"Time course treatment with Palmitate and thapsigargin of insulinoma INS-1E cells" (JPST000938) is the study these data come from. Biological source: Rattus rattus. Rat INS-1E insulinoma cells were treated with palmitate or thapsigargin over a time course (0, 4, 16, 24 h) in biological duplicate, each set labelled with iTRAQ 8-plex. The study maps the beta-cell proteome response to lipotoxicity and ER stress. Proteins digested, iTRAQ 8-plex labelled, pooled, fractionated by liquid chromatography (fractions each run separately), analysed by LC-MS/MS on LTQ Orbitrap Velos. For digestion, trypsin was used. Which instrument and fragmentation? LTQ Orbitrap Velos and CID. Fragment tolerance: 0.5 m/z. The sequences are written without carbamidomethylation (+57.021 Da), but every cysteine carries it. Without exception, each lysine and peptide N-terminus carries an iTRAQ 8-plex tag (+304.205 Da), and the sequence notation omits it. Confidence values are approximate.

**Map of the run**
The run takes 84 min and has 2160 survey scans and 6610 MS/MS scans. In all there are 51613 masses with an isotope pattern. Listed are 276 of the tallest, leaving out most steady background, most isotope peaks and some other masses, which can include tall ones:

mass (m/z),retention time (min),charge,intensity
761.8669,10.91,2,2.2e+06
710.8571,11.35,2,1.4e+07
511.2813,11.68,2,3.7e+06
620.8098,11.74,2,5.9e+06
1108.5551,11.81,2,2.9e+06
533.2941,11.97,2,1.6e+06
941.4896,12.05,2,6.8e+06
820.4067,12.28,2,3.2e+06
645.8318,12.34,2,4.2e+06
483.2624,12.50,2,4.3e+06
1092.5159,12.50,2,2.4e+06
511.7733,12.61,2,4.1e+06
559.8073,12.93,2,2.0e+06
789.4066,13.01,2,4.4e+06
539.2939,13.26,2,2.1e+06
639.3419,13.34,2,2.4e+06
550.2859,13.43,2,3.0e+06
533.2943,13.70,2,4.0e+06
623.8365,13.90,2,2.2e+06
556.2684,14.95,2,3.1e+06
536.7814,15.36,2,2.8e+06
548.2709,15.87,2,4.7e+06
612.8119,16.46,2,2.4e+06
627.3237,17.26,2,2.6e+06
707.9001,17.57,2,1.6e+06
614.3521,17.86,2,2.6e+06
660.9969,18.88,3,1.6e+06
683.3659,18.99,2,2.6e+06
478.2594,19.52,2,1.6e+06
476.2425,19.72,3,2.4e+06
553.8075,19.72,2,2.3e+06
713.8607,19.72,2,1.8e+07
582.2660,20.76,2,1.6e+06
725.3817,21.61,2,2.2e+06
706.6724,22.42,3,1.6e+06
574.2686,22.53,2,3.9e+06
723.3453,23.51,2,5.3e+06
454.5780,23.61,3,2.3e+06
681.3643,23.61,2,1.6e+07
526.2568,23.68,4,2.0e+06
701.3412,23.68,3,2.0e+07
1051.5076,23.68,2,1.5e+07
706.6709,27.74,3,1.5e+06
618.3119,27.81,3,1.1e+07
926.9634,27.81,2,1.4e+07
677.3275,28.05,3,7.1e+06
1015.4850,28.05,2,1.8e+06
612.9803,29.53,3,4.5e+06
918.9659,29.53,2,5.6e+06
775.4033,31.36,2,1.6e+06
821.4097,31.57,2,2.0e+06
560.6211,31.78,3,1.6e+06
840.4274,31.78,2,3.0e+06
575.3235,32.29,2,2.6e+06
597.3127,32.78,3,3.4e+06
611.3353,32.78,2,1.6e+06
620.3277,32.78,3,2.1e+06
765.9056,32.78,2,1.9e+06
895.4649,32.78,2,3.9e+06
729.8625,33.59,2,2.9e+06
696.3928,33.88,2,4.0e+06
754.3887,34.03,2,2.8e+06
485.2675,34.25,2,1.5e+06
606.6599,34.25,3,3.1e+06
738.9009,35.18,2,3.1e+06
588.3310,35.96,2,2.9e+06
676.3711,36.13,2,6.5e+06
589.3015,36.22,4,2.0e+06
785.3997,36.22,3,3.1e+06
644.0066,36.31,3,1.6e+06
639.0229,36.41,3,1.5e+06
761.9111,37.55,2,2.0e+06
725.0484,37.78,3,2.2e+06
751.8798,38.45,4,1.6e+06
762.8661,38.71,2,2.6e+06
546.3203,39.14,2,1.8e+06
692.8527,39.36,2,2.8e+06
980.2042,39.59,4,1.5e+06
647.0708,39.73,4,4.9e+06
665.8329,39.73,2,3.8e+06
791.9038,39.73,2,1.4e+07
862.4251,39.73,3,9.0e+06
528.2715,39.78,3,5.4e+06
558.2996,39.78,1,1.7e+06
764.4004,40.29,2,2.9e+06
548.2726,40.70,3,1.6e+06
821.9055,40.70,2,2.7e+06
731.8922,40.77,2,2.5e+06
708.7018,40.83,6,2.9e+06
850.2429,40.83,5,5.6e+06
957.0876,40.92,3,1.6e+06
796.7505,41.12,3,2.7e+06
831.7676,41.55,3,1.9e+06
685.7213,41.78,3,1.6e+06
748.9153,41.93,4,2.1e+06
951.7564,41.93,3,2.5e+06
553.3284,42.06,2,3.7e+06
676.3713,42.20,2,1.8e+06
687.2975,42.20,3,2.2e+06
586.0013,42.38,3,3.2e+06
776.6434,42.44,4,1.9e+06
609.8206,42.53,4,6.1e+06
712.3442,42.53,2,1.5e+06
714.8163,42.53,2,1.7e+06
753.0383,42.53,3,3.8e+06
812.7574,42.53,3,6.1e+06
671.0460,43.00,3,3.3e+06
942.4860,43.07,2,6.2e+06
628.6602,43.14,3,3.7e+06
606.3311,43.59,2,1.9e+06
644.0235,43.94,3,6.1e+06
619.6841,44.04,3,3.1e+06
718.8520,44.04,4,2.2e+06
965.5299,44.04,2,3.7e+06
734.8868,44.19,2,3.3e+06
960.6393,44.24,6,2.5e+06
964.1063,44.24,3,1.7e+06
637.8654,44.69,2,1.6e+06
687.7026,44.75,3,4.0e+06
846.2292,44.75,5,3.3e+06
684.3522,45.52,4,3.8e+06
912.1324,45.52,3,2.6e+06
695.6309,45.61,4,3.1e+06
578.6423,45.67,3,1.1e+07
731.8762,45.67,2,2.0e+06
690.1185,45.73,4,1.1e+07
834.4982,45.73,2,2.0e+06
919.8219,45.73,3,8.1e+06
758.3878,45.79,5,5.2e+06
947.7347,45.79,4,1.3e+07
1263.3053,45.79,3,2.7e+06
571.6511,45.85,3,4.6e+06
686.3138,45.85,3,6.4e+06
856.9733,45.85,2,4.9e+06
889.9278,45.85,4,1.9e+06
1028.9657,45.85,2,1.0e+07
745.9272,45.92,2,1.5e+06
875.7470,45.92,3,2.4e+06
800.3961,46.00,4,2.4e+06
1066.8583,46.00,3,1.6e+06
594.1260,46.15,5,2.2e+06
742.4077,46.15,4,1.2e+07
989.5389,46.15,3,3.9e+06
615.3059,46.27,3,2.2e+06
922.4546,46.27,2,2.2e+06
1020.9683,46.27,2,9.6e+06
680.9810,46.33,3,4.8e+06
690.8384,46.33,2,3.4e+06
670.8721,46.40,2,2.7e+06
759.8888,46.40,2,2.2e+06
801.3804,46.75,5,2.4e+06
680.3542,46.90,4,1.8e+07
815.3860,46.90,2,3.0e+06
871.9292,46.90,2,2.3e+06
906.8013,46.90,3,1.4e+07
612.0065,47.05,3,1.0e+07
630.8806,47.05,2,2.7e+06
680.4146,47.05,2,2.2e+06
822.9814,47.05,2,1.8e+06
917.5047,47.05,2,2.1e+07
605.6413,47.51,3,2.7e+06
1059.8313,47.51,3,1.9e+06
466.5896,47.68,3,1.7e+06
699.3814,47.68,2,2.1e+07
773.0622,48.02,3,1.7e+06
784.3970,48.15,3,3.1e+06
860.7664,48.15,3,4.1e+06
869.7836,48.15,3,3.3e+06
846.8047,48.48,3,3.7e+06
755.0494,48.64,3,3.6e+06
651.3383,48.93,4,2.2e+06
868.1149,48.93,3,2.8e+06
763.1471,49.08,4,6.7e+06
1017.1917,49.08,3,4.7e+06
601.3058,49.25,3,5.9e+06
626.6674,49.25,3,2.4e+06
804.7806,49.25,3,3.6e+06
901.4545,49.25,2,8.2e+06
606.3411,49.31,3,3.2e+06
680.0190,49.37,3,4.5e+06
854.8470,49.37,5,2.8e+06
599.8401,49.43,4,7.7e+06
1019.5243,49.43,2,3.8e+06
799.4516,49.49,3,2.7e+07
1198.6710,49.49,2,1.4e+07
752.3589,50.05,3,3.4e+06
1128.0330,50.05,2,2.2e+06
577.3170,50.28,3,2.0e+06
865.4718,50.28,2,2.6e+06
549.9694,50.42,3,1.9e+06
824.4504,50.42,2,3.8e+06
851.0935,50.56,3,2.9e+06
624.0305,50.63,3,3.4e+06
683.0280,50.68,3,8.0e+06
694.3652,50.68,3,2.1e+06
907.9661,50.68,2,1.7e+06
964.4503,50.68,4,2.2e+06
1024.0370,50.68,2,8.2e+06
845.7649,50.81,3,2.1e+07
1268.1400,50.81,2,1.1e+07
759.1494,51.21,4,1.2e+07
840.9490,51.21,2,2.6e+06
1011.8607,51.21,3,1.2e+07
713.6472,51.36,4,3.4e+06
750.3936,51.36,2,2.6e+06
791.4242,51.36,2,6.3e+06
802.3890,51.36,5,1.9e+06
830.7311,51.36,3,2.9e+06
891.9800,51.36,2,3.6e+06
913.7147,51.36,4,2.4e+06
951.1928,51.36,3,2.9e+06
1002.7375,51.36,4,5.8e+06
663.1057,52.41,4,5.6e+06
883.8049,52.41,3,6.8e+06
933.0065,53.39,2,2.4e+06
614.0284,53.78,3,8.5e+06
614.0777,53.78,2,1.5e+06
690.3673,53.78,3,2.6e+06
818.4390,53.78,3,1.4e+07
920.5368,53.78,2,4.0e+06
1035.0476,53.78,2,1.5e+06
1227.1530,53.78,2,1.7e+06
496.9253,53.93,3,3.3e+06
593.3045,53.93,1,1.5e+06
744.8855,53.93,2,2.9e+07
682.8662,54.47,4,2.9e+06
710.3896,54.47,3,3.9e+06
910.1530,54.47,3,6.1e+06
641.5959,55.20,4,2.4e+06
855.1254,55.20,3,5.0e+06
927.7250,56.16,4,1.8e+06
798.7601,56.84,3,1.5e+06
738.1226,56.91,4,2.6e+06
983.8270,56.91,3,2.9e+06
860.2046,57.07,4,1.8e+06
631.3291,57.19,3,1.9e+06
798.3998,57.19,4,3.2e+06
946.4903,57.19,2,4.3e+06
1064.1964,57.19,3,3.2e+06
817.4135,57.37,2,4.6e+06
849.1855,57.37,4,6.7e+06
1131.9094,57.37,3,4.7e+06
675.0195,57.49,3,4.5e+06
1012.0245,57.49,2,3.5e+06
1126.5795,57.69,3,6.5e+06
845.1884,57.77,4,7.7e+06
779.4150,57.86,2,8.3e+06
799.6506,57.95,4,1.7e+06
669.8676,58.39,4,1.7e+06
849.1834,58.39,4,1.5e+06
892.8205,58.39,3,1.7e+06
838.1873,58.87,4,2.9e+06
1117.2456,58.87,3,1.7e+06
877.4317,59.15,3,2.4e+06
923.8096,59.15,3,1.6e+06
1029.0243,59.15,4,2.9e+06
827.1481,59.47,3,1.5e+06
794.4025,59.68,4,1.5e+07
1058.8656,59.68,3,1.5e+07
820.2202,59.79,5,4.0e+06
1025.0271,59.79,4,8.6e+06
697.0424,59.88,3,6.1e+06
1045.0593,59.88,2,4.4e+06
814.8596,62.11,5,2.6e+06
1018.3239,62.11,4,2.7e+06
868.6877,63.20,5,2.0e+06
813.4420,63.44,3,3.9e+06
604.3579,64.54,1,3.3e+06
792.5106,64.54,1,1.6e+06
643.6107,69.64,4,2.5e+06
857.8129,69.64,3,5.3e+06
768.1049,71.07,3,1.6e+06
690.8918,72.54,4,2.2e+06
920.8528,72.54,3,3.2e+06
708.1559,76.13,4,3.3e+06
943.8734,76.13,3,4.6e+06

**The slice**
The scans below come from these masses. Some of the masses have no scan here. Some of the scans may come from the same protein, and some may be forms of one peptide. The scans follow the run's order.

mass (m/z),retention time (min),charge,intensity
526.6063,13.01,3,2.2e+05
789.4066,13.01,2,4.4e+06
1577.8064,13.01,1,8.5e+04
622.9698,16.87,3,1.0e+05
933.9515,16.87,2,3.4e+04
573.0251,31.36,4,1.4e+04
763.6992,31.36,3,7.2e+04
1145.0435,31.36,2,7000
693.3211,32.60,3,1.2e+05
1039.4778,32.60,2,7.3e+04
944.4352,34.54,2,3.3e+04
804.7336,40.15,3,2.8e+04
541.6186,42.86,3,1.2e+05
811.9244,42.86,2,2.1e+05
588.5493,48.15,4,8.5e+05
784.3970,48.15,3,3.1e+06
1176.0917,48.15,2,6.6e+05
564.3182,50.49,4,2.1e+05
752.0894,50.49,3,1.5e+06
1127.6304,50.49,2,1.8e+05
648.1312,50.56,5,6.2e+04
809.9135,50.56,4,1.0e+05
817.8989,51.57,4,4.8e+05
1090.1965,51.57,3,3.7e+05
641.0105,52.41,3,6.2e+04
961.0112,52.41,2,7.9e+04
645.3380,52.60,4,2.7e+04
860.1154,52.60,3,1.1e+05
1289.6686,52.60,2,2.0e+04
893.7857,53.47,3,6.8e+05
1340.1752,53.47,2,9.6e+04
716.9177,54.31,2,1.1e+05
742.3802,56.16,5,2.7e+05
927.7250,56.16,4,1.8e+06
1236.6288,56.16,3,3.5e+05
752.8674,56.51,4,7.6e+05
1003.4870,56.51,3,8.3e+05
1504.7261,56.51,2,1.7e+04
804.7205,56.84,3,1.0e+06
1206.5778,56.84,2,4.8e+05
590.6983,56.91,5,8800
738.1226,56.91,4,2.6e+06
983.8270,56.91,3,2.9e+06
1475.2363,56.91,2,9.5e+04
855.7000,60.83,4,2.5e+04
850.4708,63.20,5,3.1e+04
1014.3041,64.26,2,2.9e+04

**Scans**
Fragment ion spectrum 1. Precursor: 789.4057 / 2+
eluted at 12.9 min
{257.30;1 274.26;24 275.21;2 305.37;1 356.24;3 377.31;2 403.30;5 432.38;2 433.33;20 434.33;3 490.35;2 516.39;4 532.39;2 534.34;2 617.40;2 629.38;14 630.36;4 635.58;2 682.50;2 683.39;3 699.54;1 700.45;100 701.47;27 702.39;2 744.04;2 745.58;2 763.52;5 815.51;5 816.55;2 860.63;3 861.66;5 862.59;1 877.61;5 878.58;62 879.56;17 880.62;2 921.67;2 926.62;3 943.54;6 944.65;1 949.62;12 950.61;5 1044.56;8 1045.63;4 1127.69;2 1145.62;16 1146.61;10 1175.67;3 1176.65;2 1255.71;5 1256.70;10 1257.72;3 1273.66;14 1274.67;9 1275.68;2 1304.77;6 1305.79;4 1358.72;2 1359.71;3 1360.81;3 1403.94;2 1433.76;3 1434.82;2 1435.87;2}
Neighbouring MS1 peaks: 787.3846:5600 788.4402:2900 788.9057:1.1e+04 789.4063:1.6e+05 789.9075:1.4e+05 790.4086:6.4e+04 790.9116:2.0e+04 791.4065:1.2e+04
Proposed peptides: {"QTTQDAPEEVR": 0.99}
Peak annotations:
  274.26 y2
  403.30 y3
  433.33 b1
  434.33 b1 M+1
  516.39 b2-H2O
  532.39 y4
  534.34 b2
  617.40 b3-H2O
  629.38 y5
  630.36 y5 M+1
  635.58 b3
  682.50 y6-H2O
  683.39 y6-NH3
  700.45 y6
  701.47 y6 M+1
  745.58 b4-H2O
  763.52 b4
  815.51 y7
  816.55 y7 M+1
  860.63 b5-H2O
  878.58 b5
  879.56 b5 M+1
  926.62 y8-NH3
  943.54 y8
  944.65 y8 M+1
  949.62 b6
  950.61 b6 M+1
  1044.56 y9
  1045.63 y9 M+1
  1145.62 y10
  1146.61 y10 M+1
  1175.67 b8
  1176.65 b8 M+1
  1304.77 b9
  1305.79 b9 M+1

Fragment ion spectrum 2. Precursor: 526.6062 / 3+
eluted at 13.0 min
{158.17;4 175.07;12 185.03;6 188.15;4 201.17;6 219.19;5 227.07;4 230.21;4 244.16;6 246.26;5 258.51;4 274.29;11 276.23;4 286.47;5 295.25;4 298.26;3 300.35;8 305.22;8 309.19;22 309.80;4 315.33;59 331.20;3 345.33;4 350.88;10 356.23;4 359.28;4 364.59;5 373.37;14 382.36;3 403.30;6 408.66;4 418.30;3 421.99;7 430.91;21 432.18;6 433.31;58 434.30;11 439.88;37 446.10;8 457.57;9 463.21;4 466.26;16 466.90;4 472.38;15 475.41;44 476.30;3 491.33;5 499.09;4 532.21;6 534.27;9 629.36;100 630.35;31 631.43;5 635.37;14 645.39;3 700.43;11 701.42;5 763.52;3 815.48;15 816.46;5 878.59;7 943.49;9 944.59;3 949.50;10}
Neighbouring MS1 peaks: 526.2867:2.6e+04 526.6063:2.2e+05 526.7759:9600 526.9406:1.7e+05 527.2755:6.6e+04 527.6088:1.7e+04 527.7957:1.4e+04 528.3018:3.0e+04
The same neutral mass as scan 1, at another charge and at about the same time. Recurring here: that scan's b6, y2, y3, y4, y5, y6, y7 and y8.
Proposed peptides: {"QTTQDAPEEVR": 0.99}
Peak annotations:
  158.17 y1-NH3
  175.07 y1
  274.29 y2
  315.33 y5 2+
  350.88 y6 2+
  403.30 y3
  430.91 b5-H2O 2+
  433.31 b1
  434.30 b1 M+1
  439.88 b5 2+
  466.26 b6-H2O 2+
  472.38 y8 2+
  475.41 b6 2+
  532.21 y4
  534.27 b2
  629.36 y5
  630.35 y5 M+1
  635.37 b3
  700.43 y6
  701.42 y6 M+1
  763.52 b4
  815.48 y7
  816.46 y7 M+1
  878.59 b5
  943.49 y8
  944.59 y8 M+1
  949.50 b6

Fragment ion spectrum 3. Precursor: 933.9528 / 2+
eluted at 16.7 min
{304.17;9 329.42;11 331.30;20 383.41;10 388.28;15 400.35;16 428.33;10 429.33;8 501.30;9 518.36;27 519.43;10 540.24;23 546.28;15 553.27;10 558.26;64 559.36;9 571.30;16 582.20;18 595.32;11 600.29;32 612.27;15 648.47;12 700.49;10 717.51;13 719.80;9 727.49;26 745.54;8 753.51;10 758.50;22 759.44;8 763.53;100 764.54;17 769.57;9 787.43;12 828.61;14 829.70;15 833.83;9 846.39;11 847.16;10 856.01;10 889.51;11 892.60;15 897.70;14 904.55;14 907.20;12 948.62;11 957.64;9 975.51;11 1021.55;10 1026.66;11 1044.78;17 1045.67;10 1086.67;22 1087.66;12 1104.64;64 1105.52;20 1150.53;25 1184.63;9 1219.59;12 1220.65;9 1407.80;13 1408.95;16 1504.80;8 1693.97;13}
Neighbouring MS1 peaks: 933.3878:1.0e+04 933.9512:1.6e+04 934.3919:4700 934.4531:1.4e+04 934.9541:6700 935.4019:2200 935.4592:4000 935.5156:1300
Proposed peptides: {"TLEDEEEQERER": 0.99}
Peak annotations:
  304.17 y2
  501.30 b2-H2O
  648.47 b3
  700.49 y5-NH3
  717.51 y5
  745.54 b4-H2O
  763.53 b4
  764.54 b4 M+1
  846.39 y6
  892.60 b5
  975.51 y7
  1021.55 b6
  1086.67 y8-H2O
  1087.66 y8-H2O M+1
  1104.64 y8
  1105.52 y8 M+1
  1150.53 b7
  1219.59 y9
  1220.65 y9 M+1
  1407.80 b9

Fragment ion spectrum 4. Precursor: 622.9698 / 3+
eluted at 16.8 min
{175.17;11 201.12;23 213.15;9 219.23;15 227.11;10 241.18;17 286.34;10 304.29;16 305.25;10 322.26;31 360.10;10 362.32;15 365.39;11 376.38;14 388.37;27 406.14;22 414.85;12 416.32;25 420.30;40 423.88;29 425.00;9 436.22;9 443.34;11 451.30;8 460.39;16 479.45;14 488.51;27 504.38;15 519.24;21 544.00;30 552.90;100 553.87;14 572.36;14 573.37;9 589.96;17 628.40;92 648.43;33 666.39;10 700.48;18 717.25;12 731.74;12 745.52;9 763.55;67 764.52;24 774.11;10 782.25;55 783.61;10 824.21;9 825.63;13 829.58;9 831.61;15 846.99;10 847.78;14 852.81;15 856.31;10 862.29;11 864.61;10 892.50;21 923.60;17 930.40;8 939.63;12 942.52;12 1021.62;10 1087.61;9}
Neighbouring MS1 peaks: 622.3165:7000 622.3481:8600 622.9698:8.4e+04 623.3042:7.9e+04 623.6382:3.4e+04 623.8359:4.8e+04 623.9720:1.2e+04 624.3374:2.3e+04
The same neutral mass as scan 3, at another charge and at about the same time. Recurring here: scan 3's b3, b4, b5, b6, y2 and y5.
Proposed peptides: {"TLEDEEEQERER": 0.99}
Peak annotations:
  175.17 y1
  304.29 y2
  406.14 b1
  423.88 y6 2+
  460.39 y3
  488.51 y7 2+
  519.24 b2
  552.90 y8 2+
  572.36 y4-NH3
  648.43 b3
  717.25 y5
  731.74 y11 2+
  745.52 b4-H2O
  763.55 b4
  764.52 b4 M+1
  782.25 b10 2+
  846.99 b11 2+
  892.50 b5
  1021.62 b6

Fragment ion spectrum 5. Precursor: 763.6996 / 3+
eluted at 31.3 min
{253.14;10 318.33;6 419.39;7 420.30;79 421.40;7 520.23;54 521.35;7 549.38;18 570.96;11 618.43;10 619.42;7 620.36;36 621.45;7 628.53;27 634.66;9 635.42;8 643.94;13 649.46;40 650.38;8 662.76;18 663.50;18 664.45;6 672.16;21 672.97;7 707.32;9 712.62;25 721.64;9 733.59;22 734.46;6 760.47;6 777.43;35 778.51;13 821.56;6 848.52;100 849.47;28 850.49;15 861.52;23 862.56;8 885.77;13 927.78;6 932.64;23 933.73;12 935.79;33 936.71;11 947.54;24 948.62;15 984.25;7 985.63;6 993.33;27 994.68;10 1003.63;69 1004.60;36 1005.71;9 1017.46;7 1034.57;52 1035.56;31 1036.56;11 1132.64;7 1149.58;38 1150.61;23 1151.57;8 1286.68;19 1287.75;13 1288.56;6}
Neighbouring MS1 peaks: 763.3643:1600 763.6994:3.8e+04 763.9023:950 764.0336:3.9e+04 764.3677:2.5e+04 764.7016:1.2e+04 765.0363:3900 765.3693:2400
Proposed peptides: {"N[Deamidated]EAIQAAHDSVAQEGQCR": 0.98}
Peak annotations:
  420.30 b1
  421.40 b1 M+1
  520.23 y4
  549.38 b2
  570.96 b8 2+
  620.36 b3
  621.45 b3 M+1
  628.53 b9 2+
  643.94 y11 2+
  649.46 y5
  650.38 y5 M+1
  672.16 b10 2+
  712.62 b11-H2O 2+
  721.64 b11 2+
  733.59 b4
  734.46 b4 M+1
  760.47 y6-NH3
  777.43 y6
  778.51 y6 M+1
  848.52 y7
  849.47 y7 M+1
  861.52 b5
  862.56 b5 M+1
  885.77 b14 2+
  932.64 b6
  933.73 b6 M+1
  935.79 y17 2+
  947.54 y8
  948.62 y8 M+1
  985.63 b7-H2O
  1003.63 b7
  1004.60 b7 M+1
  1017.46 y9-NH3
  1034.57 y9
  1035.56 y9 M+1
  1132.64 y10-NH3
  1149.58 y10
  1150.61 y10 M+1
  1286.68 y11
  1287.75 y11 M+1

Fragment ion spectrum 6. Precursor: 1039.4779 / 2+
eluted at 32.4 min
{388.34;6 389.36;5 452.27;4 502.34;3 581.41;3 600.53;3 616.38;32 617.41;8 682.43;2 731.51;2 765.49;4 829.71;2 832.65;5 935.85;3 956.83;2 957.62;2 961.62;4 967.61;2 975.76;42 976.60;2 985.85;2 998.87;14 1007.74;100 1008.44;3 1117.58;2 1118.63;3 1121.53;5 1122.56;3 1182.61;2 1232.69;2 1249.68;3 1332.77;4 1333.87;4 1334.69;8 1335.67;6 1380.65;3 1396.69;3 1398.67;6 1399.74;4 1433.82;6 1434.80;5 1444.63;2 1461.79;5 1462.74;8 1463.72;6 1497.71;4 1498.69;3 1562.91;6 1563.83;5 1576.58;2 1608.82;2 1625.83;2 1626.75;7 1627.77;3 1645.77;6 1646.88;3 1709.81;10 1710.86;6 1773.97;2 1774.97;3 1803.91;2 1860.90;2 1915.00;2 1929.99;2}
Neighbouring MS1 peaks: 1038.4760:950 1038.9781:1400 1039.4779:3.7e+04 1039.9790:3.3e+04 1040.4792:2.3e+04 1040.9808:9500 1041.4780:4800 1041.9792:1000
Proposed peptides: {"M[Oxidation]ETM[Oxidation]QCETDNLITR": 0.99}
Peak annotations:
  452.27 b1
  502.34 y4
  581.41 b2
  616.38 y5
  617.41 y5 M+1
  682.43 b3
  731.51 y6
  832.65 y7
  961.62 y8
  1117.58 b6
  1121.53 y9
  1122.56 y9 M+1
  1232.69 y10-NH3
  1249.68 y10
  1396.69 y11
  1444.63 b9-H2O
  1462.74 b9
  1463.72 b9 M+1
  1497.71 y12
  1498.69 y12 M+1
  1576.58 b10
  1608.82 y13-H2O
  1626.75 y13
  1627.77 y13 M+1

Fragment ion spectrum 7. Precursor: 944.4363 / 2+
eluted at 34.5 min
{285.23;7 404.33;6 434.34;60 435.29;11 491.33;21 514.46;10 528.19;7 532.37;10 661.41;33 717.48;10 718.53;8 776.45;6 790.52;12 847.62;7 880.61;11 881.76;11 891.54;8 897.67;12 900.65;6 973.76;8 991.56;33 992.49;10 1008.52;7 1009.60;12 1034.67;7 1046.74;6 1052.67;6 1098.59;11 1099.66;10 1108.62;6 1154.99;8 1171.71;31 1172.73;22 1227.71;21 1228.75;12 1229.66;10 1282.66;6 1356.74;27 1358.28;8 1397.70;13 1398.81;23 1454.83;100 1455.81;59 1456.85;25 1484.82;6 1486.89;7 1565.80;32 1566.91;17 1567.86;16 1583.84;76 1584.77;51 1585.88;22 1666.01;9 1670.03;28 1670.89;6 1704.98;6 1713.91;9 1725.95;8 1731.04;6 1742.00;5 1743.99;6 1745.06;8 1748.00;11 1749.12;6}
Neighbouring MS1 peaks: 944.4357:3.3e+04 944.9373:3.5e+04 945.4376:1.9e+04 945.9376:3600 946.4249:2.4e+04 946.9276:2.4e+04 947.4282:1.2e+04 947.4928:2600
Proposed peptides: {"EGPEYW[Dioxidation]EEQTQR": 0.90}
Peak annotations:
  285.23 y2-H2O
  404.33 y3
  434.34 b1
  435.29 b1 M+1
  491.33 b2
  514.46 y4-H2O
  532.37 y4
  661.41 y5
  717.48 b4
  790.52 y6
  880.61 b5
  991.56 y7-NH3
  992.49 y7-NH3 M+1
  1008.52 y7
  1098.59 b6
  1171.71 y8
  1172.73 y8 M+1
  1227.71 b7
  1228.75 b7 M+1
  1282.66 y9-H2O
  1356.74 b8
  1397.70 y10
  1454.83 y11
  1455.81 y11 M+1
  1484.82 b9
  1585.88 b10
  1713.91 b11

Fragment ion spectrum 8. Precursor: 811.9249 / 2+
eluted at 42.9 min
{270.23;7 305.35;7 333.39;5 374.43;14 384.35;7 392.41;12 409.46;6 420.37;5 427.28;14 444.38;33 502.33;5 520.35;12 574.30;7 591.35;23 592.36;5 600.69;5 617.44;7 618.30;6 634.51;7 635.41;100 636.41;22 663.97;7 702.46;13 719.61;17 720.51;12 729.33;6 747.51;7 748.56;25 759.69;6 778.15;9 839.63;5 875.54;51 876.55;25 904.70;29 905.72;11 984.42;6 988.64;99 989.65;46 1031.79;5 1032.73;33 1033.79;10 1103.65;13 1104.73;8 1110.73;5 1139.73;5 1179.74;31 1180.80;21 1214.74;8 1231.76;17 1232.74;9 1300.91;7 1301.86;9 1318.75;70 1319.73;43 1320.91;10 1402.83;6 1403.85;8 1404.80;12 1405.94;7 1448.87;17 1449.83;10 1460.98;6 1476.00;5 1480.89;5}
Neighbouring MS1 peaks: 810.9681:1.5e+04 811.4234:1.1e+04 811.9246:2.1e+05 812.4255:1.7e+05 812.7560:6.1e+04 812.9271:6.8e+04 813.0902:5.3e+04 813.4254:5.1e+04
Proposed peptides: {"SQDLGVQFPGDR": 0.99}
Peak annotations:
  392.41 b1
  427.28 y4-NH3
  444.38 y4
  502.33 b2-H2O
  520.35 b2
  574.30 y5-NH3
  591.35 y5
  592.36 y5 M+1
  617.44 b3-H2O
  635.41 b3
  636.41 b3 M+1
  702.46 y6-NH3
  719.61 y6
  748.56 b4
  875.54 y8
  876.55 y8 M+1
  904.70 b6
  905.72 b6 M+1
  988.64 y9
  989.65 y9 M+1
  1032.73 b7
  1033.79 b7 M+1
  1103.65 y10
  1104.73 y10 M+1
  1179.74 b8
  1180.80 b8 M+1
  1214.74 y11-NH3
  1231.76 y11
  1232.74 y11 M+1
  1448.87 b11
  1449.83 b11 M+1

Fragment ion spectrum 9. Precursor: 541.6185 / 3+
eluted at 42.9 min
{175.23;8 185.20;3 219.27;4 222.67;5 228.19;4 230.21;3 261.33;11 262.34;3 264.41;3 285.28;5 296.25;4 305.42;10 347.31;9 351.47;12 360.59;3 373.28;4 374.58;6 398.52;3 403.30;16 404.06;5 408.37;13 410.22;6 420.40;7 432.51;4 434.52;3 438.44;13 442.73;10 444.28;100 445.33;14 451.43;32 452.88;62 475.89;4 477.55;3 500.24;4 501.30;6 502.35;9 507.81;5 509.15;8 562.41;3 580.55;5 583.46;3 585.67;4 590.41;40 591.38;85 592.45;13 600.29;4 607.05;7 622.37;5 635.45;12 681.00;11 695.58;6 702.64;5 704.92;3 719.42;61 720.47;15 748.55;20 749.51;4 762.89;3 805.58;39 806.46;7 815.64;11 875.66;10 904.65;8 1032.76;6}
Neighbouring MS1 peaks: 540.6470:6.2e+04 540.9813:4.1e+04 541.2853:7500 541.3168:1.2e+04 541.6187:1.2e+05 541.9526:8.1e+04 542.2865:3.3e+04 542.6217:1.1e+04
The same neutral mass as scan 8, at another charge and at about the same time. Recurring here: that scan's b3, b4, b6, b7, y4, y5, y6 and y8.
Proposed peptides: {"SQDLGVQFPGDR": 0.99}
Peak annotations:
  175.23 y1
  296.25 y5 2+
  347.31 y3
  351.47 y6-H2O 2+
  403.30 b5 2+
  438.44 y8 2+
  444.28 y4
  445.33 y4 M+1
  452.88 b6 2+
  502.35 b2-H2O
  590.41 b8 2+
  591.38 y5
  592.45 y5 M+1
  635.45 b3
  719.42 y6
  720.47 y6 M+1
  748.55 b4
  749.51 b4 M+1
  805.58 b5
  806.46 b5 M+1
  875.66 y8
  904.65 b6
  1032.76 b7

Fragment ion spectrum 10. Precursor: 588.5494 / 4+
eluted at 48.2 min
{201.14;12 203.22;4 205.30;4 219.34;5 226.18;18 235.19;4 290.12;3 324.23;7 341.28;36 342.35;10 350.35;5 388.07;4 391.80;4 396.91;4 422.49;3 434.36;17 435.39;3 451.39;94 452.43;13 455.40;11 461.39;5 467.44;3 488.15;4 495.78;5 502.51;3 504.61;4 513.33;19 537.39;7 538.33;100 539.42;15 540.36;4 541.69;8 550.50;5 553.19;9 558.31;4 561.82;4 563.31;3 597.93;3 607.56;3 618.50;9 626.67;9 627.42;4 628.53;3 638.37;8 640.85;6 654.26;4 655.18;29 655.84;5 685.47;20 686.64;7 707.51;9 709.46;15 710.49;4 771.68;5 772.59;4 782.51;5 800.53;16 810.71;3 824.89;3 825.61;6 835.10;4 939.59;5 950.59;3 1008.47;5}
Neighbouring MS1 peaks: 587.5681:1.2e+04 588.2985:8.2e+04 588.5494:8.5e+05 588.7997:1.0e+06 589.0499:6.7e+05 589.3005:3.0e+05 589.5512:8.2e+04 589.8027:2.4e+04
Proposed peptides: {"EFGATECINPQDFSK": 0.99}
Peak annotations:
  226.18 y1 2+
  434.36 b1
  435.39 b1 M+1
  451.39 y1
  452.43 y1 M+1
  513.33 y6 2+
  538.33 y2
  539.42 y2 M+1
  626.67 y8 2+
  638.37 b3
  685.47 y3
  686.64 y3 M+1
  709.46 b4
  710.49 b4 M+1
  800.53 y4
  939.59 b6

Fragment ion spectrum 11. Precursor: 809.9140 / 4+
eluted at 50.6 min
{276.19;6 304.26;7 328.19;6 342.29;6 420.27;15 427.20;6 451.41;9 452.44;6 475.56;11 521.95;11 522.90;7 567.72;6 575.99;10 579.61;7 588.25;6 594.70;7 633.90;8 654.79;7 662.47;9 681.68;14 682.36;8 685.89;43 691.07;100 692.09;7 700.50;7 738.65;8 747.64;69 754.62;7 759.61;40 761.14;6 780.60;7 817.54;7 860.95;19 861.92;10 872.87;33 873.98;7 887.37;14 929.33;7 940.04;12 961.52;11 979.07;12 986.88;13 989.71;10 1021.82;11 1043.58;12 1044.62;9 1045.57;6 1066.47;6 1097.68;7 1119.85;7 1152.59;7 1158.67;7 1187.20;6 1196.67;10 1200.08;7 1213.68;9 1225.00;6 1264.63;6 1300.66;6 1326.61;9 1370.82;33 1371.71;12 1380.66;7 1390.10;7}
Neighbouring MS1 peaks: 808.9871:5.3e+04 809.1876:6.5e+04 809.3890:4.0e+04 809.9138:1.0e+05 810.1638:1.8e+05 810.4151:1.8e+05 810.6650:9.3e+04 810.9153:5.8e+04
Proposed peptides: {"DRTSGTVEDDLIIFPDDCEFKR": 0.99}
Peak annotations:
  304.26 y2 2+
  420.27 b1
  575.99 b8 2+
  685.89 y8 2+
  691.07 b10 2+
  738.65 b11-H2O 2+
  747.64 b11 2+
  754.62 y3
  759.61 y9 2+
  860.95 b13 2+
  872.87 y11 2+
  929.33 y12 2+
  940.04 y21 3+
  986.88 y13 2+
  1021.82 b21 3+ or b7
  1043.58 y5
  1044.62 y5 M+1
  1097.68 b17 2+
  1158.67 y6
  1370.82 y8
  1371.71 y8 M+1
  1380.66 b10

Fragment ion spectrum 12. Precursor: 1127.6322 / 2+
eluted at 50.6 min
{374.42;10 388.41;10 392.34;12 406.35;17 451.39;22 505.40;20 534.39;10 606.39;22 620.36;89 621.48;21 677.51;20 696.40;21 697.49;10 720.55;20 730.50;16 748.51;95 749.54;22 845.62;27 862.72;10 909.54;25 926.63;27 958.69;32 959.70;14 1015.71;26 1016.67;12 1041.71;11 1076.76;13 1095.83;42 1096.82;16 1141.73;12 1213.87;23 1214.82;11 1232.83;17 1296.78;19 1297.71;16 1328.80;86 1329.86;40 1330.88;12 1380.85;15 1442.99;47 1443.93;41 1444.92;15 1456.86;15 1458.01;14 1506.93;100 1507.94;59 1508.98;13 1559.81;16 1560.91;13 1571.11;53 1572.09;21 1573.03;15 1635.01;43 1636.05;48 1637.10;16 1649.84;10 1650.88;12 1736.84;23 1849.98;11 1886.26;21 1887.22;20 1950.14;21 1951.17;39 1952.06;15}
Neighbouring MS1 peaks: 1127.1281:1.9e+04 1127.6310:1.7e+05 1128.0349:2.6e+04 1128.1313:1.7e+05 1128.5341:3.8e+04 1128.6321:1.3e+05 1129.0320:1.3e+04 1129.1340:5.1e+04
Proposed peptides: {"SLDGAPIGVVDQSLM[Oxidation]K": 0.99}
Peak annotations:
  392.34 b1
  451.39 y1
  505.40 b2
  620.36 b3
  621.48 b3 M+1
  677.51 b4
  720.55 a5
  730.50 b5-H2O
  748.51 b5
  749.54 b5 M+1
  845.62 b6
  909.54 y5-NH3
  926.63 y5
  958.69 b7
  959.70 b7 M+1
  1015.71 b8
  1016.67 b8 M+1
  1041.71 y6
  1213.87 b10
  1214.82 b10 M+1
  1296.78 y9
  1297.71 y9 M+1
  1328.80 b11
  1329.86 b11 M+1
  1456.86 b12
  1458.01 b12 M+1
  1506.93 y11
  1507.94 y11 M+1
  1635.01 y13
  1636.05 y13 M+1

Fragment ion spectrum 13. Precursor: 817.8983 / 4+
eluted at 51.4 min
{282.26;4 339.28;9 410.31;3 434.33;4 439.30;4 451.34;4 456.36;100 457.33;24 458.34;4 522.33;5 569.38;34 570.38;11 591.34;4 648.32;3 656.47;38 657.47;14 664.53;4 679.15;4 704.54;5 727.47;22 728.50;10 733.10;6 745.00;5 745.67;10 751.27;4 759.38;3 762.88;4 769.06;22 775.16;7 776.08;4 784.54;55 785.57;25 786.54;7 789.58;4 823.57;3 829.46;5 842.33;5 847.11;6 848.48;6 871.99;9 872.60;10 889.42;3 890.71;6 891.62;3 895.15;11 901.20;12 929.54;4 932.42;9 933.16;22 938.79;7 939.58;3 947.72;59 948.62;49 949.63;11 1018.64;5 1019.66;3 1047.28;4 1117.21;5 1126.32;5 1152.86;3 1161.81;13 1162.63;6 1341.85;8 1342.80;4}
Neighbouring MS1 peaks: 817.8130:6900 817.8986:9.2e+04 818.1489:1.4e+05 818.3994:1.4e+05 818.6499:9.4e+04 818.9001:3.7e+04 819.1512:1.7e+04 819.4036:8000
Proposed peptides: {"ETEAHVCFEGLDSDPTGTAYGASIPLAR": 0.99}
Peak annotations:
  434.33 b1
  439.30 y4-NH3
  456.36 y4
  457.33 y4 M+1
  569.38 y5
  570.38 y5 M+1
  656.47 y6
  657.47 y6 M+1
  664.53 b3
  704.54 b9 2+
  727.47 y7
  728.50 y7 M+1
  733.10 b10 2+
  745.67 y15 2+
  784.54 y8
  785.57 y8 M+1
  872.60 b5
  929.54 y9-H2O
  947.72 y9
  1018.64 y10
  1019.66 y10 M+1
  1047.28 b16 2+
  1161.81 b19 2+
  1341.85 b23-H2O 2+

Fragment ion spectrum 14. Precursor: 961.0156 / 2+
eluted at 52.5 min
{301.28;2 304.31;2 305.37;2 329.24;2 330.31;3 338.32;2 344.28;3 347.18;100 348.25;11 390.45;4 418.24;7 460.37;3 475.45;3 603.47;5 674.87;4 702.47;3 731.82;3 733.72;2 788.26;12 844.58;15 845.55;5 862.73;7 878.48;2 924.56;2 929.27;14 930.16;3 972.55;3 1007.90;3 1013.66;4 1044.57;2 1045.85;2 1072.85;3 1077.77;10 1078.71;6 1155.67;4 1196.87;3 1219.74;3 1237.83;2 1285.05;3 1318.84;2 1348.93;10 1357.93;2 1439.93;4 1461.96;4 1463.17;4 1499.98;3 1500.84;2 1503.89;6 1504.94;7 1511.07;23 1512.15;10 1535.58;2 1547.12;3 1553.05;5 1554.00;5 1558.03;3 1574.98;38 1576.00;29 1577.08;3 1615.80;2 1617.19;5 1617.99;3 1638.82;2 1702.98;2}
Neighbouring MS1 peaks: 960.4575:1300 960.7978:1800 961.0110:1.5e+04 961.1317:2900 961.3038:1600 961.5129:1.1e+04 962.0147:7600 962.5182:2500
Proposed peptides: {"LGQVM[Oxidation]LDRDIIPAC": 0.99}
Peak annotations:
  329.24 y3-H2O
  347.18 y3
  390.45 a1
  418.24 b1
  460.37 y4
  475.45 b2
  603.47 b3
  702.47 b4
  788.26 b11 2+
  844.58 y7
  845.55 y7 M+1
  1072.85 y9
  1077.77 b7
  1078.71 b7 M+1
  1219.74 y10
  1318.84 y11
  1348.93 b9
  1461.96 b10
  1503.89 y13
  1504.94 y13 M+1
  1558.03 b11-NH3
  1574.98 b11
  1576.00 b11 M+1

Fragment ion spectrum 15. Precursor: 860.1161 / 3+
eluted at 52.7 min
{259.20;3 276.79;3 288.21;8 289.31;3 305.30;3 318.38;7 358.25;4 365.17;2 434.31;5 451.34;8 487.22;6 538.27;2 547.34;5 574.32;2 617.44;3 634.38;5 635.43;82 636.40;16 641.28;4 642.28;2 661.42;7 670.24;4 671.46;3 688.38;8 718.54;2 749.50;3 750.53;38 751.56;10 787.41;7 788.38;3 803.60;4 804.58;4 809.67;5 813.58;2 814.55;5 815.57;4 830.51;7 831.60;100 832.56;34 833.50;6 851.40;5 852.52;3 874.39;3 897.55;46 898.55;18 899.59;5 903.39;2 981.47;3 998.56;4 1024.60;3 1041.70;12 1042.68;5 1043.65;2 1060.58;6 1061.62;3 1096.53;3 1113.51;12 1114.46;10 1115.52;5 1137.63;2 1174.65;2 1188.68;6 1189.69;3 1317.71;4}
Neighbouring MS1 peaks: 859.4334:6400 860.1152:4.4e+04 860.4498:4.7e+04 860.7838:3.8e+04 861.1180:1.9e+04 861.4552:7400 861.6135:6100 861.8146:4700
Proposed peptides: {"ELNGLPIM[Oxidation]ESNYFDPSK": 0.99}
Peak annotations:
  451.34 y1
  547.34 b2
  617.44 y3-H2O
  635.43 y3
  636.40 y3 M+1
  661.42 b3
  718.54 b4
  750.53 y4
  751.56 y4 M+1
  813.58 b5-H2O
  814.55 b5-NH3
  815.57 b5-NH3 M+1
  831.60 b5
  832.56 b5 M+1
  874.39 y12 2+
  897.55 y5
  898.55 y5 M+1
  1024.60 b7-NH3
  1041.70 b7
  1042.68 b7 M+1
  1060.58 y6
  1061.62 y6 M+1
  1174.65 y7
  1188.68 b8
  1189.69 b8 M+1
  1317.71 b9

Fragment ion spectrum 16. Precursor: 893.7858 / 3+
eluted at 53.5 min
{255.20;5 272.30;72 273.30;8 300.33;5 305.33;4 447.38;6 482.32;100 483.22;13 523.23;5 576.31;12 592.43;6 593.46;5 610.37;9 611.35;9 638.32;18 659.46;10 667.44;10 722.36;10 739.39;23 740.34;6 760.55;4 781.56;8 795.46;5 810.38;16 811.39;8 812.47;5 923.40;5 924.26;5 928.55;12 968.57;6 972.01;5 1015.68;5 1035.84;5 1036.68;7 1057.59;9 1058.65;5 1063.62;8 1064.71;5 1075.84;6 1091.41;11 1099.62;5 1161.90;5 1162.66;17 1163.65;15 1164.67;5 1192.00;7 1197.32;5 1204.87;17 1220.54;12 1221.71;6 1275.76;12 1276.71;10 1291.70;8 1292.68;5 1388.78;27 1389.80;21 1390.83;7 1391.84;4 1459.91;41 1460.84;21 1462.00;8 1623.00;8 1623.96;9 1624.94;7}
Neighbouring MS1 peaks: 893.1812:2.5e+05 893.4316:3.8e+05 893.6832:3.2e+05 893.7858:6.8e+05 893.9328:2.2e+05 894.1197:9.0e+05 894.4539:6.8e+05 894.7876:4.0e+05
Proposed peptides: {"AM[Oxidation]DPQAEVLLAYEM[Oxidation]NGQPLPR": 0.99}
Peak annotations:
  255.20 y2-NH3
  272.30 y2
  482.32 y4
  483.22 y4 M+1
  523.23 b2
  592.43 y5-H2O
  610.37 y5
  638.32 b3
  667.44 y6
  781.56 y7
  928.55 y8
  1057.59 y9
  1058.65 y9 M+1
  1063.62 b7
  1064.71 b7 M+1
  1099.62 b17 2+
  1162.66 b8
  1163.65 b8 M+1
  1204.87 b19 2+
  1220.54 y10
  1221.71 y10 M+1
  1275.76 b9
  1276.71 b9 M+1
  1291.70 y11
  1292.68 y11 M+1
  1388.78 b10
  1389.80 b10 M+1
  1459.91 b11
  1460.84 b11 M+1
  1623.00 b12
  1623.96 b12 M+1

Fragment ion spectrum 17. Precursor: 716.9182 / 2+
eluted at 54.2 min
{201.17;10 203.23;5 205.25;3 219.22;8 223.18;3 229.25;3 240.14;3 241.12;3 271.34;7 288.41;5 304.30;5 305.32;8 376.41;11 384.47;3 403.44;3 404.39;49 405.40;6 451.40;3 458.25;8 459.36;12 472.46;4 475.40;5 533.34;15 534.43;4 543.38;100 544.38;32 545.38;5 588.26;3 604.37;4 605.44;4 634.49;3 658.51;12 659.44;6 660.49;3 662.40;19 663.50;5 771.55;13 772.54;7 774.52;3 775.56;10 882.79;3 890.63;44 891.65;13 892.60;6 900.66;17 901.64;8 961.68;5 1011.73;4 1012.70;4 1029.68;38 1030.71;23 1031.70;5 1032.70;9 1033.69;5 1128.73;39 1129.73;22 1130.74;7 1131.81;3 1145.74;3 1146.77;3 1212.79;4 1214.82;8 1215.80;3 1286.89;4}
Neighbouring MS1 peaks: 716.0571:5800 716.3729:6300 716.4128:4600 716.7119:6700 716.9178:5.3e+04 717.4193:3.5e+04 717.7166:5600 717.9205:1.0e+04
Proposed peptides: {"VEEIDAAILR": 0.99}
Peak annotations:
  271.34 y2-NH3
  288.41 y2
  376.41 a1
  404.39 b1
  405.40 b1 M+1
  472.46 y4
  533.34 b2
  534.43 b2 M+1
  543.38 y5
  544.38 y5 M+1
  634.49 a3
  658.51 y6
  659.44 y6 M+1
  662.40 b3
  663.50 b3 M+1
  771.55 y7
  772.54 y7 M+1
  775.56 b4
  890.63 b5
  891.65 b5 M+1
  900.66 y8
  901.64 y8 M+1
  961.68 b6
  1011.73 y9-H2O
  1012.70 y9-NH3
  1029.68 y9
  1030.71 y9 M+1
  1032.70 b7
  1033.69 b7 M+1
  1145.74 b8

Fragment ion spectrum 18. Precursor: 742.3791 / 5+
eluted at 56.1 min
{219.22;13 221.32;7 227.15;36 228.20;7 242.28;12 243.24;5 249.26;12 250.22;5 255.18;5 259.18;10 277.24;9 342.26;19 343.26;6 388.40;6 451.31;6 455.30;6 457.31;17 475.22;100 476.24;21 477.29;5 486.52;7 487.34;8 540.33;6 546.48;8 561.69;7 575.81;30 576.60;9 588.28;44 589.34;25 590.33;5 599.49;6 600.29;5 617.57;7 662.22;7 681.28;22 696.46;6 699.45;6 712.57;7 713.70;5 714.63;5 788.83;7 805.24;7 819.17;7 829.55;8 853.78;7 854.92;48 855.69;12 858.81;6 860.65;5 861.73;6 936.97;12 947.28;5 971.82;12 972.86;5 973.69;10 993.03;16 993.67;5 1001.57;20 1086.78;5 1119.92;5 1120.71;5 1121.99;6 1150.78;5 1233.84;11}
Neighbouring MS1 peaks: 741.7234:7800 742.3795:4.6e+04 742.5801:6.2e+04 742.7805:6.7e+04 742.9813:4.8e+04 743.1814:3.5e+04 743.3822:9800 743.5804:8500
Proposed peptides: {"YRELNGLPIM[Oxidation]ESNYFDPSKIQLPEDD": 0.90}
Peak annotations:
  249.26 y2
  457.31 y4-H2O
  475.22 y4
  476.24 y4 M+1
  575.81 b7 2+
  588.28 y5
  681.28 b9 2+
  819.17 b11 2+
  829.55 y7
  854.92 y12 2+
  993.03 y14 2+
  1150.78 b7

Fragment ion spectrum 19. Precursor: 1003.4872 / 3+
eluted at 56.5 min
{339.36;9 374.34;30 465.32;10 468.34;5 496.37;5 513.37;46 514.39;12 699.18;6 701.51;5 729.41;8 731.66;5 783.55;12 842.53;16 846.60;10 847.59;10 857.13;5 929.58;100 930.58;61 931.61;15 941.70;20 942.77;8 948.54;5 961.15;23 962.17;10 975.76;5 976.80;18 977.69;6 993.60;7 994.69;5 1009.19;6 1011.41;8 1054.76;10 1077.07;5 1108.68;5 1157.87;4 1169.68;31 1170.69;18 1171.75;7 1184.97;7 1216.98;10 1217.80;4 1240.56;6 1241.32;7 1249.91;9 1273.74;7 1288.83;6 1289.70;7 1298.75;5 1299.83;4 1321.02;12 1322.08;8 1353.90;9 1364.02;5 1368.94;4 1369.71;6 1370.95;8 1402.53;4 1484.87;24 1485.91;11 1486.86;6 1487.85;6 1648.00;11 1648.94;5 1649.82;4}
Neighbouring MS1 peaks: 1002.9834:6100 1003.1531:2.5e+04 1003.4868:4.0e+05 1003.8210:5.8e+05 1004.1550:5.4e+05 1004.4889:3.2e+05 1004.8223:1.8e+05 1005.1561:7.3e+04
Proposed peptides: {"CTYLVLDEADRM[Oxidation]LDM[Oxidation]GFEPQIR": 0.99}
Peak annotations:
  465.32 b1
  496.37 y4-NH3
  513.37 y4
  514.39 y4 M+1
  701.51 a3
  729.41 b3
  842.53 b4
  846.60 y7
  941.70 b5
  942.77 b5 M+1
  993.60 y8
  994.69 y8 M+1
  1054.76 b6
  1108.68 y9
  1169.68 b7
  1170.69 b7 M+1
  1298.75 b8
  1299.83 b8 M+1
  1369.71 b9
  1484.87 b10
  1485.91 b10 M+1

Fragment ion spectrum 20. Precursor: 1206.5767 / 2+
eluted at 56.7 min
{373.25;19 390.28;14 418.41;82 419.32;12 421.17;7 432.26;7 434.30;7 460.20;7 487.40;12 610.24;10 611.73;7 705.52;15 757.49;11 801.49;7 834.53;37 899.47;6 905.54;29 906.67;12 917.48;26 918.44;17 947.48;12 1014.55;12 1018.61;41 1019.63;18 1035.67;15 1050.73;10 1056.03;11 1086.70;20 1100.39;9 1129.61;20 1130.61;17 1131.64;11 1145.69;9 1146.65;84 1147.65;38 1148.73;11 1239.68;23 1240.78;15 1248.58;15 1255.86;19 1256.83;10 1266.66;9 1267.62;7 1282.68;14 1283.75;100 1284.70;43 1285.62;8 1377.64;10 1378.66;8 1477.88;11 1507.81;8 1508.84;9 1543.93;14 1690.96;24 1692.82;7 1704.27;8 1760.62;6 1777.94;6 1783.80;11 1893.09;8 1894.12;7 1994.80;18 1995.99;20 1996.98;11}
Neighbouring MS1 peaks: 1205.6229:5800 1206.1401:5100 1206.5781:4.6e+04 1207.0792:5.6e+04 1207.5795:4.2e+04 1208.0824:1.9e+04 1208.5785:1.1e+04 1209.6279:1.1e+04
Proposed peptides: {"ISAEEALQHPYFSDFCPP": 0.99}
Peak annotations:
  373.25 y3
  390.28 a1
  418.41 b1
  419.32 b1 M+1
  487.40 b2-H2O
  705.52 b4
  834.53 b5
  905.54 b6
  906.67 b6 M+1
  1014.55 y8-H2O
  1018.61 b7
  1019.63 b7 M+1
  1129.61 y9 or b8-NH3
  1146.65 b8
  1147.65 b8 M+1
  1248.58 y10-H2O
  1266.66 y10
  1267.62 y10 M+1
  1283.75 b9
  1284.70 b9 M+1
  1377.64 y11-NH3
  1378.66 y11-NH3 M+1
  1507.81 y12
  1508.84 y12 M+1
  1543.93 b11
  1690.96 b12
  1777.94 b13
  1893.09 b14
  1894.12 b14 M+1
  1994.80 y17
  1995.99 y17 M+1

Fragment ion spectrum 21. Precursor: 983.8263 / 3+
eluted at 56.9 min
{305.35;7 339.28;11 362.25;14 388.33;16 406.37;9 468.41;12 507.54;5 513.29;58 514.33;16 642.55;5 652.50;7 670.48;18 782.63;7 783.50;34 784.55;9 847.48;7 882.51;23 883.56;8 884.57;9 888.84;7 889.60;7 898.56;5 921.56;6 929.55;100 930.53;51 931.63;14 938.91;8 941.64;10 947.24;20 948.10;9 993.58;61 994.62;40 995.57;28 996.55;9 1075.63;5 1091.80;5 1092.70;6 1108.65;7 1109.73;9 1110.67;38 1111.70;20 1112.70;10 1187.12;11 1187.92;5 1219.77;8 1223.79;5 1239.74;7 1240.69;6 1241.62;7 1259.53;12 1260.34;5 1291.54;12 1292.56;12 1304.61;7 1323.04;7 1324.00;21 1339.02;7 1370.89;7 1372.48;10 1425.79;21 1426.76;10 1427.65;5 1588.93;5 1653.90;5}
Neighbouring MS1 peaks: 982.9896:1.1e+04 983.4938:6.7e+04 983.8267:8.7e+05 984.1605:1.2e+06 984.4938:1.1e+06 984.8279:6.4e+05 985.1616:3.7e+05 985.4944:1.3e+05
Proposed peptides: {"TTYLVLDEADRM[Oxidation]LDM[Oxidation]GFEPQIR": 0.99}
Peak annotations:
  406.37 b1
  507.54 b2
  513.29 y4
  514.33 y4 M+1
  670.48 b3
  782.63 b11-H2O 2+
  783.50 b4
  784.55 b4 M+1
  882.51 b5
  883.56 b5 M+1
  921.56 b13 2+
  993.58 y8
  994.62 y8 M+1
  1092.70 b7-H2O
  1108.65 y9
  1110.67 b7
  1111.70 b7 M+1
  1239.74 b8
  1240.69 b8 M+1
  1425.79 b10
  1426.76 b10 M+1

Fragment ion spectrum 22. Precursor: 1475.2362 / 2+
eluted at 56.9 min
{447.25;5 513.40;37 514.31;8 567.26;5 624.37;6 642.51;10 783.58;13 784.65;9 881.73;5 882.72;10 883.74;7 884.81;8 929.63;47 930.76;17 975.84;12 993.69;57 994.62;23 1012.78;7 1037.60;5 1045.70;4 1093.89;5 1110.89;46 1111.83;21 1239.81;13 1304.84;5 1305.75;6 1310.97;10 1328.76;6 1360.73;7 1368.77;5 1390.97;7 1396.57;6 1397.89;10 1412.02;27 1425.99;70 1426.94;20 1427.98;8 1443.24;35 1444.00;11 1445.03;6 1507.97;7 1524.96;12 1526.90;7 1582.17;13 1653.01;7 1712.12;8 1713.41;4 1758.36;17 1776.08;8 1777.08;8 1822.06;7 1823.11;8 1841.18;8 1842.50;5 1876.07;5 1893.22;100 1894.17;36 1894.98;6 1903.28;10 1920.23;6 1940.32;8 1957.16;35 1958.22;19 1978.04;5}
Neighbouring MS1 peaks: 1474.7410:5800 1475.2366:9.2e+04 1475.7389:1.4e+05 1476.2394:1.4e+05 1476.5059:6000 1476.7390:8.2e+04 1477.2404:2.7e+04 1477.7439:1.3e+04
The same neutral mass as scan 21, at another charge and at about the same time. Shared peaks include that scan's b4, b5, b7, b8, b10, y4 and y8.
Proposed peptides: {"TTYLVLDEADRM[Oxidation]LDM[Oxidation]GFEPQIR": 0.90}
Peak annotations:
  513.40 y4
  514.31 y4 M+1
  642.51 y5 or a3
  783.58 b4
  882.72 b5
  993.69 y8
  994.62 y8 M+1
  1093.89 b7-NH3
  1110.89 b7
  1111.83 b7 M+1
  1239.81 b8
  1310.97 b9
  1368.77 y11
  1397.89 a10
  1425.99 b10
  1426.94 b10 M+1
  1507.97 y12-NH3
  1524.96 y12
  1582.17 b11
  1712.12 b12-NH3
  1822.06 y15-H2O
  1823.11 y15-H2O M+1
  1940.32 b14-NH3
  1957.16 b14
  1958.22 b14 M+1

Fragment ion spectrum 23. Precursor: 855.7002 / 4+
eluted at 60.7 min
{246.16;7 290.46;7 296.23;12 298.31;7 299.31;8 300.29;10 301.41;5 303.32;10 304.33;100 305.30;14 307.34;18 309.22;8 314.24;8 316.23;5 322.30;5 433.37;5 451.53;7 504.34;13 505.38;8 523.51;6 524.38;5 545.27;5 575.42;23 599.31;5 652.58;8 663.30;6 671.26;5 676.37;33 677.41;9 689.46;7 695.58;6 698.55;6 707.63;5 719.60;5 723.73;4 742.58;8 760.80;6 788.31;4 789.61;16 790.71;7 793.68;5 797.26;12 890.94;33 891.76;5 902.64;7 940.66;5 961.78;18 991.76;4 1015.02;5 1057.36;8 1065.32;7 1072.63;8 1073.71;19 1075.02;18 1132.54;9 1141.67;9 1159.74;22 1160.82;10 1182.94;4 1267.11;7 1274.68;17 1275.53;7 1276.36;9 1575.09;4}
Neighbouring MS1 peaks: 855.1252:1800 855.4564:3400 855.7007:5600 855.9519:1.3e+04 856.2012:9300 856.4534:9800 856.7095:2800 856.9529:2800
Proposed peptides: {"TTLNRIQESLIDLEGSADPTATLTAAEER": 0.90}
Peak annotations:
  304.33 y2
  433.37 y3
  504.34 y4
  575.42 y5
  676.37 y6
  677.41 y6 M+1
  789.61 y7
  790.71 y7 M+1
  890.94 y8 or b5
  961.78 y9
  1073.71 b17 2+
  1141.67 y11-H2O
  1159.74 y11
  1160.82 y11 M+1
  1274.68 y12
  1275.53 y12 M+1

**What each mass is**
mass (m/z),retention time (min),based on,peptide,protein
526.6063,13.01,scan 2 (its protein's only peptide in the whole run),QTTQDAPEEVR,Cwc15 (rests on one peptide)
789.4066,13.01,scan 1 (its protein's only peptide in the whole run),QTTQDAPEEVR,Cwc15 (rests on one peptide)
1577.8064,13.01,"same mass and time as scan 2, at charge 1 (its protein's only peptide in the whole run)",QTTQDAPEEVR,Cwc15 (rests on one peptide)
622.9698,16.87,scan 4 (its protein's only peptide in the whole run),TLEDEEEQERER,Lad1 (rests on one peptide)
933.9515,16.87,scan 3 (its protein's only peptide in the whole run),TLEDEEEQERER,Lad1 (rests on one peptide)
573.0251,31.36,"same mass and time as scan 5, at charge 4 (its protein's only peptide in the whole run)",N[Deamidated]EAIQAAHDSVAQEGQCR,Uchl1 (rests on one peptide)
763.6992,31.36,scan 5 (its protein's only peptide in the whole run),N[Deamidated]EAIQAAHDSVAQEGQCR,Uchl1 (rests on one peptide)
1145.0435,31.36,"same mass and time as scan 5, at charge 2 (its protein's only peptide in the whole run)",N[Deamidated]EAIQAAHDSVAQEGQCR,Uchl1 (rests on one peptide)
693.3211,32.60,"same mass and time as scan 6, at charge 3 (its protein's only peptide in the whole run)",M[Oxidation]ETM[Oxidation]QCETDNLITR,Akap9 (rests on one peptide)
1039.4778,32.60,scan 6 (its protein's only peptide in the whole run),M[Oxidation]ETM[Oxidation]QCETDNLITR,Akap9 (rests on one peptide)
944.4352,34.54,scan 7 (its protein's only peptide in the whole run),EGPEYW[Dioxidation]EEQTQR,RT1.Ag (rests on one peptide)
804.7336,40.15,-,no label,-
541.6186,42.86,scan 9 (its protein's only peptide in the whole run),SQDLGVQFPGDR,Cic (rests on one peptide)
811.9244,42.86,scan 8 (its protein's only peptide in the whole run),SQDLGVQFPGDR,Cic (rests on one peptide)
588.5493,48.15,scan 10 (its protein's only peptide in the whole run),EFGATECINPQDFSK,Adh5 (rests on one peptide)
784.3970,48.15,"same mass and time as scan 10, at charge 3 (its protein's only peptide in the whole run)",EFGATECINPQDFSK,Adh5 (rests on one peptide)
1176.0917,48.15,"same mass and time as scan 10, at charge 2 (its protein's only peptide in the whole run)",EFGATECINPQDFSK,Adh5 (rests on one peptide)
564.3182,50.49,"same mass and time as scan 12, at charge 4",SLDGAPIGVVDQSLM[Oxidation]K,Epb41l2
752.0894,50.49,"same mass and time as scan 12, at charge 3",SLDGAPIGVVDQSLM[Oxidation]K,Epb41l2
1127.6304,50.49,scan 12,SLDGAPIGVVDQSLM[Oxidation]K,Epb41l2
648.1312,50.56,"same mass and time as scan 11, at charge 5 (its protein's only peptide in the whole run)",DRTSGTVEDDLIIFPDDCEFKR,Adrm1 (rests on one peptide)
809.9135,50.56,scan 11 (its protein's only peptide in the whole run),DRTSGTVEDDLIIFPDDCEFKR,Adrm1 (rests on one peptide)
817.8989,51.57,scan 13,ETEAHVCFEGLDSDPTGTAYGASIPLAR,Suox
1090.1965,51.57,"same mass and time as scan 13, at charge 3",ETEAHVCFEGLDSDPTGTAYGASIPLAR,Suox
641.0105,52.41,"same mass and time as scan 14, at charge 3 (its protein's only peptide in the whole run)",LGQVM[Oxidation]LDRDIIPAC,Mtg1 (rests on one peptide)
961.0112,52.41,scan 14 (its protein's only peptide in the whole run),LGQVM[Oxidation]LDRDIIPAC,Mtg1 (rests on one peptide)
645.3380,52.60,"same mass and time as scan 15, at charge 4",ELNGLPIM[Oxidation]ESNYFDPSK,Ndufb11
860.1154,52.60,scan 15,ELNGLPIM[Oxidation]ESNYFDPSK,Ndufb11
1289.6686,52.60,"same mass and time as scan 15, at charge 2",ELNGLPIM[Oxidation]ESNYFDPSK,Ndufb11
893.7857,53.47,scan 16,AM[Oxidation]DPQAEVLLAYEM[Oxidation]NGQPLPR,Suox
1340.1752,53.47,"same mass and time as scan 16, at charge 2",AM[Oxidation]DPQAEVLLAYEM[Oxidation]NGQPLPR,Suox
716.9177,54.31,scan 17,VEEIDAAILR,Dst
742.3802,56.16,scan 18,YRELNGLPIM[Oxidation]ESNYFDPSKIQLPEDD,Ndufb11
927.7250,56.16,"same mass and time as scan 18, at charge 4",YRELNGLPIM[Oxidation]ESNYFDPSKIQLPEDD,Ndufb11
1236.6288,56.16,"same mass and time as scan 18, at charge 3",YRELNGLPIM[Oxidation]ESNYFDPSKIQLPEDD,Ndufb11
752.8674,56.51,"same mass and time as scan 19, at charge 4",CTYLVLDEADRM[Oxidation]LDM[Oxidation]GFEPQIR,a variant or close relative of Ddx5
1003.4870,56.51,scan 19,CTYLVLDEADRM[Oxidation]LDM[Oxidation]GFEPQIR,a variant or close relative of Ddx5
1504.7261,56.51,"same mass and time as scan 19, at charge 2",CTYLVLDEADRM[Oxidation]LDM[Oxidation]GFEPQIR,a variant or close relative of Ddx5
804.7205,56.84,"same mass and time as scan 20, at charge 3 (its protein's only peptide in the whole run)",ISAEEALQHPYFSDFCPP,Cdk5 (rests on one peptide)
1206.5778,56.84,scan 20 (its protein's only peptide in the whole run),ISAEEALQHPYFSDFCPP,Cdk5 (rests on one peptide)
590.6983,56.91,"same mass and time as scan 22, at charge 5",TTYLVLDEADRM[Oxidation]LDM[Oxidation]GFEPQIR,Ddx5
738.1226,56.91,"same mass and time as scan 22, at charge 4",TTYLVLDEADRM[Oxidation]LDM[Oxidation]GFEPQIR,Ddx5
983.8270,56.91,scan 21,TTYLVLDEADRM[Oxidation]LDM[Oxidation]GFEPQIR,Ddx5
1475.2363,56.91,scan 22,TTYLVLDEADRM[Oxidation]LDM[Oxidation]GFEPQIR,Ddx5
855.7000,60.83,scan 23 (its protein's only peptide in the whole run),TTLNRIQESLIDLEGSADPTATLTAAEER,Vps50 (rests on one peptide)
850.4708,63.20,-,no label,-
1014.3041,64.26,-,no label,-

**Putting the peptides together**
- Scans 13 and 16: 2 peptides of Sulfite oxidase, mitochondrial (Suox, Q07116, Rattus norvegicus). These scans cover residues 312-360 of its 546 residues.
- Scans 15 and 18: 2 peptides of NADH dehydrogenase [ubiquinone] 1 beta subcomplex subunit 11, mitochondrial (Ndufb11, A6JZT7, Rattus norvegicus). These scans cover residues 126-151 of its 151 residues.
- Scans 19, 21 and 22: 2 peptides of Probable ATP-dependent RNA helicase DDX5 (Ddx5, A0A8I6G4Y3, Rattus norvegicus) or of its close relatives.